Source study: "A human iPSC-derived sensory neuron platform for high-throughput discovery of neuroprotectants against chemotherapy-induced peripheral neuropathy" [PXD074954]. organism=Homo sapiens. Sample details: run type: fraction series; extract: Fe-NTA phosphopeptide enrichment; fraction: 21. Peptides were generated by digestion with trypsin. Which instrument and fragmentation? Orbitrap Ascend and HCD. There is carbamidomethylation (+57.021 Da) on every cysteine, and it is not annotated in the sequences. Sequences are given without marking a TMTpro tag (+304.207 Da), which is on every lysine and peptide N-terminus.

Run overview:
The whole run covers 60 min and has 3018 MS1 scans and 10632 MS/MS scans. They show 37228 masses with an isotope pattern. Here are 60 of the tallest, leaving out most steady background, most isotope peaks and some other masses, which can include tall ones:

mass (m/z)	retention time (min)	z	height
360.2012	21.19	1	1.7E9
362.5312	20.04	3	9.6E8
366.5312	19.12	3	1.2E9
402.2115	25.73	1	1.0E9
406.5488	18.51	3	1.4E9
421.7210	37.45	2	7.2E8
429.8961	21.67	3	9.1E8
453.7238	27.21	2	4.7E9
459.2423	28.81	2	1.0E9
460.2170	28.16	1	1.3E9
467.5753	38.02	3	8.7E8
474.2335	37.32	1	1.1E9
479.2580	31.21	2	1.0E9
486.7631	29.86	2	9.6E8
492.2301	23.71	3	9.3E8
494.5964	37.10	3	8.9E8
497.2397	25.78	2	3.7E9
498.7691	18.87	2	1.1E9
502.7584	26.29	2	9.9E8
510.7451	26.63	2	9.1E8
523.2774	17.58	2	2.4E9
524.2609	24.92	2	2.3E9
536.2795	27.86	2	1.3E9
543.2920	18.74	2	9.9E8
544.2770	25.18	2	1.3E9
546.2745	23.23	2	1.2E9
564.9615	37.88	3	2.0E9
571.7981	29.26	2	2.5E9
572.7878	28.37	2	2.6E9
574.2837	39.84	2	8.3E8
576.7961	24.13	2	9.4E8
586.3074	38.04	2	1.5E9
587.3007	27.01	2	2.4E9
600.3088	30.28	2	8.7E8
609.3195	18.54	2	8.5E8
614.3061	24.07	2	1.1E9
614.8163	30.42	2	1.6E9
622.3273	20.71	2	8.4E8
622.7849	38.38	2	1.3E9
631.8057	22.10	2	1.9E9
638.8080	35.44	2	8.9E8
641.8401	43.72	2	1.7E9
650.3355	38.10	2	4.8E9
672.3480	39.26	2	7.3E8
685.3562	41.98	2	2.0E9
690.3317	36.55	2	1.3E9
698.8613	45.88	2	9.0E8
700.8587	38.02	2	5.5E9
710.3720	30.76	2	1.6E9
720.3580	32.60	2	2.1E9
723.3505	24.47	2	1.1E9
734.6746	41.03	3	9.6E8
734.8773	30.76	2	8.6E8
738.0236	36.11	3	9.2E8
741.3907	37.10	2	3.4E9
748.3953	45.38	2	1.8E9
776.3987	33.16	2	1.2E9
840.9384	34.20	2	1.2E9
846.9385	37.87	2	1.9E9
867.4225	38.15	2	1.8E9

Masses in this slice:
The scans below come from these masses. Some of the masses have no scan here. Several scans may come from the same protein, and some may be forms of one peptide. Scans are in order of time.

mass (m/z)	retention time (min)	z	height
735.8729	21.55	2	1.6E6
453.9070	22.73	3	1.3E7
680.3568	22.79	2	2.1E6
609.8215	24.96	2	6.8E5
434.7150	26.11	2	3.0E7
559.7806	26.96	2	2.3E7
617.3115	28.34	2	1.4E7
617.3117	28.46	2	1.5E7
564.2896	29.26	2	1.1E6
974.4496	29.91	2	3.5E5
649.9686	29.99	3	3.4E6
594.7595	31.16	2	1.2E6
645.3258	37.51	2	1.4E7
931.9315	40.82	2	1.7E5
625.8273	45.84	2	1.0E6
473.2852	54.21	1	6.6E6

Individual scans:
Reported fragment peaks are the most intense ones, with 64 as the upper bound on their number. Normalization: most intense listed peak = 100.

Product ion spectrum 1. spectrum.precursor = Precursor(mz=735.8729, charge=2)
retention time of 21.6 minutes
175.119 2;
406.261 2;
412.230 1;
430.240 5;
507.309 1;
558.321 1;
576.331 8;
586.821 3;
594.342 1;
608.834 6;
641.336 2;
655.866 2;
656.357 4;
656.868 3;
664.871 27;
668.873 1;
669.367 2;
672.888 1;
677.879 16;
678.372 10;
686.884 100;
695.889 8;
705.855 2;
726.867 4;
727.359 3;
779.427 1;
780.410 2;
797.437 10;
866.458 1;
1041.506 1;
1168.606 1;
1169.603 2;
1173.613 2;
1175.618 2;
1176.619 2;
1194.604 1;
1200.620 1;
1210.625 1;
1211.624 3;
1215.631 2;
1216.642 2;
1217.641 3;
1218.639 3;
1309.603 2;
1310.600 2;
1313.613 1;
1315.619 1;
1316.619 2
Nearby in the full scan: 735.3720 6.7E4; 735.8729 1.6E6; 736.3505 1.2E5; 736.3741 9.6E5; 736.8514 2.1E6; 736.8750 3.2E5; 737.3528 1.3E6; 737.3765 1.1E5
Peptide: TTS[+79.9663]PGGRPSAR
ID confidence: very strong
Assignments: y1 = 175.119, y4 = 430.240, y8 = 797.437, b1 = 406.261, b2 = 507.309, b7 = 1041.506, y4-H2O = 412.230, y8-H2O = 779.427, y8-NH3 = 780.410, y9-H3PO4 = 866.458, b3-H3PO4 = 576.331, prec-H3PO4(2+) = 686.884, prec-H2O(2+) = 726.867, prec-NH3(2+) = 727.359

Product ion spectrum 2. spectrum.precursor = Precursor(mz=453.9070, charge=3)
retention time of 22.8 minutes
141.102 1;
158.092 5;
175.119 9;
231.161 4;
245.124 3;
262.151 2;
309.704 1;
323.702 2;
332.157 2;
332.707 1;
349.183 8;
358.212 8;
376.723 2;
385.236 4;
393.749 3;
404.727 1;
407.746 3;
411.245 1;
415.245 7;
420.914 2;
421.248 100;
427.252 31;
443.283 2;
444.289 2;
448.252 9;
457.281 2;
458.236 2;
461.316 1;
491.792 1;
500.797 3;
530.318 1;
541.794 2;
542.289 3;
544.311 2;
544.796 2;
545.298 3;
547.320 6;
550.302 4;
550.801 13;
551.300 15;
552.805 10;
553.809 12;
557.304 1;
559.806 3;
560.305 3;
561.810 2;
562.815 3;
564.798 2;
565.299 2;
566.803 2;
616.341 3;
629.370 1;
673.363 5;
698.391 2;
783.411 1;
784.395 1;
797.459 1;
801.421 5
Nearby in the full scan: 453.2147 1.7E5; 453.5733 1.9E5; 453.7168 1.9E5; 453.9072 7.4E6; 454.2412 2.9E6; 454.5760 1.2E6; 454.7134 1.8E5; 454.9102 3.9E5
Peptide: RQGS[+79.9663]VVSSR
ID confidence: very strong
Assignments: y1 = 175.119, y2 = 262.151, y3 = 349.183, y4 = 448.252, y5 = 547.320, b1 = 461.316, b1(2+) = 231.161, b3(2+) = 323.702, y1-NH3 = 158.092, y2-NH3 = 245.124, y3-NH3 = 332.157, y6-H3PO4 = 616.341, y7-H3PO4 = 673.363, y8-H3PO4 = 801.421, b3-NH3 = 629.370, b4-H3PO4(2+) = 358.212, b5-H3PO4(2+) = 407.746, b6-H3PO4(2+) = 457.281, b7-H3PO4(2+) = 500.797, b8-H3PO4(2+) = 544.311, prec-H3PO4(3+) = 421.248

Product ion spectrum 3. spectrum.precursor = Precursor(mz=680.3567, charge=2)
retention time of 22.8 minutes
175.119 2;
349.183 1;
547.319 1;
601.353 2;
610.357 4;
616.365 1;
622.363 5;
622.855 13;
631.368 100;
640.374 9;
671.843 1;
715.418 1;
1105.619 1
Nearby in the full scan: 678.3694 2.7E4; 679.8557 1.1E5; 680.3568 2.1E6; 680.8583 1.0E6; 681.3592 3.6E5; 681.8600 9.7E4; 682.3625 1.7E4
The same neutral mass as scan 2, in a different charge state and at about the same time. Recurring here: scan 2's y1, y3 and y5.
Peptide: RQGS[+79.9663]VVSSR
ID confidence: strong
Assignments: y1 = 175.119, y3 = 349.183, y5 = 547.319, b4-H3PO4 = 715.418, prec-H3PO4(2+) = 631.368, prec-NH3(2+) = 671.843

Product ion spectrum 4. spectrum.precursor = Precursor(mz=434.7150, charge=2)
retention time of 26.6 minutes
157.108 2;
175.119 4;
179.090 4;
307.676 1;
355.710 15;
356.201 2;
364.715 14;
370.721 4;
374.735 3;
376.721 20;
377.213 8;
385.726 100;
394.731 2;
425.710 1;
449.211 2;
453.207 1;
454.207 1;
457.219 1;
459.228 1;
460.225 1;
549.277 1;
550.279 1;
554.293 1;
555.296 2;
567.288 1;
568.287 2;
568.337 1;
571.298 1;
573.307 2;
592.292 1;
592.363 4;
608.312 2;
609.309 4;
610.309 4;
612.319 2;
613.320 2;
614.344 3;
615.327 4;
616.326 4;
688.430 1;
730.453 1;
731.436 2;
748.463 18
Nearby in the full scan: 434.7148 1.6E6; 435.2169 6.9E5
Peptide: unidentified

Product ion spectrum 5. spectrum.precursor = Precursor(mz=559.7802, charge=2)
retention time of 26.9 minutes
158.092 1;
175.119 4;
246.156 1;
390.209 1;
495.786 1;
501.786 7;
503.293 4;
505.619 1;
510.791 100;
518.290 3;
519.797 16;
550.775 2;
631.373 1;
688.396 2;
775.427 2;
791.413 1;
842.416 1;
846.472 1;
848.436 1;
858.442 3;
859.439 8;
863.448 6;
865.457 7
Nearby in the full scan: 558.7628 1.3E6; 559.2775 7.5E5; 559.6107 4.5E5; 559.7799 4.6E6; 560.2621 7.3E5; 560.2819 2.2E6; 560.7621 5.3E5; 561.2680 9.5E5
Peptide: S[+79.9663]GSLGSAR
ID confidence: weak
Other possibilities: SGS[+79.9663]LGSAR - very weak
Same sequence; the site is what is uncertain.
Assignments (best match): y1 = 175.119, y2 = 246.156, y4 = 390.209, y5 = 503.293, y1-NH3 = 158.092, b3-H3PO4 = 518.290, b4-H3PO4 = 631.373, b5-H3PO4 = 688.396, b6-H3PO4 = 775.427, b7-H3PO4 = 846.472, prec-H3PO4(2+) = 510.791, prec-H2O(2+) = 550.775

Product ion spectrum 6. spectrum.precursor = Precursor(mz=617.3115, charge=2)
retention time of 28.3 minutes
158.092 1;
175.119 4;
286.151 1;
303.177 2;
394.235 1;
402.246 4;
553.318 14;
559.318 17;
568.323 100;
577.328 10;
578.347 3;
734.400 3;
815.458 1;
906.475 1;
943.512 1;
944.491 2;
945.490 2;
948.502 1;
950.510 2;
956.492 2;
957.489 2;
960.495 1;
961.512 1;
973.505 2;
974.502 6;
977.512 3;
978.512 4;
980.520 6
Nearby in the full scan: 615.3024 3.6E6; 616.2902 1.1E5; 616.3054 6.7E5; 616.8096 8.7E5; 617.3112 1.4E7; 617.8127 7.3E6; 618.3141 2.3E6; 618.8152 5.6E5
Peptide: SSVSS[+79.9663]VGAR
ID confidence: weak
Other possibilities: SSVS[+79.9663]SVGAR - weak
Same sequence; the site is what is uncertain.
Assignments (best match): y1 = 175.119, y3 = 303.177, y4 = 402.246, b3 = 578.347, y1-NH3 = 158.092, y3-NH3 = 286.151, b5-H3PO4 = 734.400, b8-H3PO4 = 961.512, prec-H3PO4(2+) = 568.323

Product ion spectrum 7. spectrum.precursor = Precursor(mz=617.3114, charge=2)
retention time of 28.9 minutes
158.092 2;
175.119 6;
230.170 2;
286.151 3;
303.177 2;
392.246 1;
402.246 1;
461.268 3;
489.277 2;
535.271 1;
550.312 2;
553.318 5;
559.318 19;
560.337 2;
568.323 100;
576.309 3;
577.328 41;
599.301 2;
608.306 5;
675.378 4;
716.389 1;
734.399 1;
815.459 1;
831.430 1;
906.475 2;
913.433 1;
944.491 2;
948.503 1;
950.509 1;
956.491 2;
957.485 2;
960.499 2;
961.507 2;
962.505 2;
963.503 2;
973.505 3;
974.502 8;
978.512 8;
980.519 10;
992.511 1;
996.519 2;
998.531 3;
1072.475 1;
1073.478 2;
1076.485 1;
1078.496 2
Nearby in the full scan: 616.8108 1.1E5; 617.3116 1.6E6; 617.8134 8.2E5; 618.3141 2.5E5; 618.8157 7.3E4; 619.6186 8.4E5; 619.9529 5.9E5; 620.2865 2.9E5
Peptide: SS[+79.9663]VSSVGAR
ID confidence: strong
Assignments: y1 = 175.119, y3 = 303.177, y4 = 402.246, y5 = 489.277, y6 = 576.309, y7 = 675.378, b1 = 392.246, y1-NH3 = 158.092, y3-NH3 = 286.151, b2-H3PO4 = 461.268, b3-H3PO4 = 560.337, b5-H3PO4 = 734.399, b6-H2O = 913.433, prec-H3PO4(2+) = 568.323, prec-H2O(2+) = 608.306

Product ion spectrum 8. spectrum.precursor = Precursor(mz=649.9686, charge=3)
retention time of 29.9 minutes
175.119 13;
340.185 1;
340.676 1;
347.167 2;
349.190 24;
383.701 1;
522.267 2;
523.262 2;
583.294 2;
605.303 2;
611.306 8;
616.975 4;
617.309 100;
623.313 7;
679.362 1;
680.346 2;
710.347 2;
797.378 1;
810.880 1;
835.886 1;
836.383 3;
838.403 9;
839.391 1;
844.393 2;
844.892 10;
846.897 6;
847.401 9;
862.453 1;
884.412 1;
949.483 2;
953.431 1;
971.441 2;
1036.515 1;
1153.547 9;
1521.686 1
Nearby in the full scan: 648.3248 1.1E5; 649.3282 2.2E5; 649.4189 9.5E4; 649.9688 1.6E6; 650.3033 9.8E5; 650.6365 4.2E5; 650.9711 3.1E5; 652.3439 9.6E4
Peptide: GCTSSSSLS[+79.9663]PPRGDR
ID confidence: very strong
Assignments: y1 = 175.119, y3 = 347.167, y6(2+) = 349.190, b2 = 522.267, b3 = 623.313, b4 = 710.347, b5 = 797.378, b6 = 884.412, b7 = 971.441, y5-NH3 = 583.294, y6-H2O = 679.362, y6-NH3 = 680.346, y6-H2O(2+) = 340.185, y6-NH3(2+) = 340.676, y7-H3PO4(2+) = 383.701, b3-H2O = 605.303, b7-H2O = 953.431, b9-H3PO4 = 1153.547, b14-H3PO4(2+) = 838.403, prec-H3PO4(3+) = 617.309, PPRGD internal = 523.262

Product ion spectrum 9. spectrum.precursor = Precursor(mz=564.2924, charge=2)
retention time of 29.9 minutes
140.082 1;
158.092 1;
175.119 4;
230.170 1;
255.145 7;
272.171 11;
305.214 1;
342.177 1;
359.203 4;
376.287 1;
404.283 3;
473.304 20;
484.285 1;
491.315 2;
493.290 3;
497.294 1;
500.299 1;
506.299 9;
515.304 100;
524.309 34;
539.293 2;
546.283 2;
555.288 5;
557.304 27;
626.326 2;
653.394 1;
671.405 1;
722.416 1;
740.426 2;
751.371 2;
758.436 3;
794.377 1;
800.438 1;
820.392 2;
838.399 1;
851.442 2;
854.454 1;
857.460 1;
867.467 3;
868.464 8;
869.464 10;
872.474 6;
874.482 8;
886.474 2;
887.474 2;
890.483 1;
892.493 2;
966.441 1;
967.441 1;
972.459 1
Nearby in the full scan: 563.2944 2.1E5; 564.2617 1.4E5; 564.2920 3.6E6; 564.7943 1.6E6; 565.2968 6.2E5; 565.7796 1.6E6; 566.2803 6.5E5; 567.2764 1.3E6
Peptide: VS[+79.9663]PTSPR
ID confidence: very strong
Assignments: y1 = 175.119, y2 = 272.171, y3 = 359.203, y5 = 557.304, b1 = 404.283, y1-NH3 = 158.092, y2-NH3 = 255.145, y3-NH3 = 342.177, y5-H2O = 539.293, y6-H3PO4 = 626.326, b2-H3PO4 = 473.304, b4-H3PO4 = 671.405, b4-H2O = 751.371, b5-H3PO4 = 758.436, b5-H2O = 838.399, a1 = 376.287, prec-H3PO4(2+) = 515.304, prec-H2O(2+) = 555.288, cleaved tag = 305.214

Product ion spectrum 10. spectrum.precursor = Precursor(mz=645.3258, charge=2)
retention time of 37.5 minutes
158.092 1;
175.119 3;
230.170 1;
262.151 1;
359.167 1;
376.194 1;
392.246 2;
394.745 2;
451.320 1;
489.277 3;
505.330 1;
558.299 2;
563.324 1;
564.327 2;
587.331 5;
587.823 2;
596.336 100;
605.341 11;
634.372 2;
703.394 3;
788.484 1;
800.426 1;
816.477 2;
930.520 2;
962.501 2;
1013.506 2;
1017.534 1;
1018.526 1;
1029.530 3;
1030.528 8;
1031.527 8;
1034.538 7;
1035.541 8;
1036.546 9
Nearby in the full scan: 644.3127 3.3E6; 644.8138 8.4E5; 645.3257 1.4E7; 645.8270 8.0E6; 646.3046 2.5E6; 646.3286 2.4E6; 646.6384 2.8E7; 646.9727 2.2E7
Peptide: SLES[+79.9663]INSR
ID confidence: very strong
Assignments: y1 = 175.119, y2 = 262.151, y3 = 376.194, y4 = 489.277, b1 = 392.246, b2 = 505.330, b3 = 634.372, y1-NH3 = 158.092, y3-NH3 = 359.167, y5-H3PO4 = 558.299, y7-H3PO4 = 800.426, b4-H3PO4 = 703.394, b5-H3PO4 = 816.477, b6-H3PO4 = 930.520, prec-H3PO4(2+) = 596.336

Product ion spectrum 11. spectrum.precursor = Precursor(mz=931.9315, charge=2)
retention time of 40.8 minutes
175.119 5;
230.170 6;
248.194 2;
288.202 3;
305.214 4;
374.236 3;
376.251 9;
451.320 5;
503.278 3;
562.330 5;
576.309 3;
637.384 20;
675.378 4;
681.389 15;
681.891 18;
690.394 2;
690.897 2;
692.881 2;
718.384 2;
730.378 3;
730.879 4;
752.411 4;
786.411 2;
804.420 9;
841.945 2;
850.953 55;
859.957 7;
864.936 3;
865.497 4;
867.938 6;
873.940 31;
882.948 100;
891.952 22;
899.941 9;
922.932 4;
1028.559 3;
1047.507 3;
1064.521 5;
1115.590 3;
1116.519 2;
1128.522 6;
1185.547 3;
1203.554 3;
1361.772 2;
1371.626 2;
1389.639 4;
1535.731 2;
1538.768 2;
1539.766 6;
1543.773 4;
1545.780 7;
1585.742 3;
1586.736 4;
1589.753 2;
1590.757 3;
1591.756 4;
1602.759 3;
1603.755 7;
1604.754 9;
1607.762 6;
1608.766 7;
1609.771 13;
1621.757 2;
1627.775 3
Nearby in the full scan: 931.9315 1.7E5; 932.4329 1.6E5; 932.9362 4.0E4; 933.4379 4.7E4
Peptide: AWSS[+79.9663]QDEVSTNVR
ID confidence: moderate
Other possibilities: AWS[+79.9663]SQDEVSTNVR - very weak
Same sequence; the site is what is uncertain.
Assignments (best match): y1 = 175.119, y5 = 576.309, y6 = 675.378, y7 = 804.420, y9 = 1047.507, b1 = 376.251, b2 = 562.330, y7-H2O = 786.411, y10-H3PO4 = 1116.519, y11-H3PO4 = 1203.554, y12-H3PO4 = 1389.639, b4-H3PO4 = 718.384, b12-H3PO4 = 1590.757, prec-H3PO4(2+) = 882.948, prec-H2O(2+) = 922.932, cleaved tag = 305.214, b12-H3PO4 iso1 = 1591.756

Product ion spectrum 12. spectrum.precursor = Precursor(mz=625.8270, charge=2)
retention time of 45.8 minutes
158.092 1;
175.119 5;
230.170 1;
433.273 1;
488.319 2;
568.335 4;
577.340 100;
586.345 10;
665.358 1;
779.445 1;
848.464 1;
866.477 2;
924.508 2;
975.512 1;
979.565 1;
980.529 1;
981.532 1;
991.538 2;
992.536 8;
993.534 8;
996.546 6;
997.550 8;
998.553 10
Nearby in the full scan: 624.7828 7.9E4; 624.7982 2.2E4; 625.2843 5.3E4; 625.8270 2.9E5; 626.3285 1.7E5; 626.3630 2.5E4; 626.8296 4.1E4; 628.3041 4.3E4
Peptide: GAYS[+79.9663]LSIR
ID confidence: strong
Assignments: y1 = 175.119, y4 = 488.319, b2 = 433.273, y1-NH3 = 158.092, b4-H3PO4 = 665.358, a3 = 568.335

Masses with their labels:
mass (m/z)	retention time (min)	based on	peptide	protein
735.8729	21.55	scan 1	TTS[+79.9663]PGGRPSAR	PLEKHG3
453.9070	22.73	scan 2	RQGS[+79.9663]VVSSR	FRMD8
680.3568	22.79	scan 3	RQGS[+79.9663]VVSSR	FRMD8
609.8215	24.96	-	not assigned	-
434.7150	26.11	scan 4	not assigned	-
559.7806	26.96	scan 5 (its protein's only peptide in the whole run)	S[+79.9663]GSLGSAR (site uncertain)	DENND4B (rests on one peptide)
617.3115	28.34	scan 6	SSVSS[+79.9663]VGAR (site uncertain)	FRMD8 (or a close relative)
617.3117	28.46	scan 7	SS[+79.9663]VSSVGAR	FRMD8 (or a close relative)
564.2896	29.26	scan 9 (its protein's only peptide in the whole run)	VS[+79.9663]PTSPR	AKAP11 (rests on one peptide)
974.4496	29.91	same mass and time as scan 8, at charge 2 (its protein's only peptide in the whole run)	GCTSSSSLS[+79.9663]PPRGDR	RNPC3 (rests on one peptide)
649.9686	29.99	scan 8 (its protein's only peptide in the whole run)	GCTSSSSLS[+79.9663]PPRGDR	RNPC3 (rests on one peptide)
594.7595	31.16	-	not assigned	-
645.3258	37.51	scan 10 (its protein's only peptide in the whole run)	SLES[+79.9663]INSR	RPL30 (rests on one peptide)
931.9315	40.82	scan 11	AWSS[+79.9663]QDEVSTNVR (site uncertain)	PLEKHG3
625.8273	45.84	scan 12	GAYS[+79.9663]LSIR	YES1 (or a close relative)
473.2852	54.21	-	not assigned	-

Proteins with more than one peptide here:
- Scans 1 and 11: 2 peptides of Pleckstrin homology domain-containing family G member 3 (PLEKHG3, A1L390). These scans cover residues 430-442 and 1026-1036 of its 1219 residues.
- Scans 2, 3, 6 and 7: 2 peptides of FERM domain-containing protein 8 (FRMD8, Q9BZ67). These scans cover residues 20-28 and 405-413 of its 464 residues. 1 of the peptides could also come from a close relative.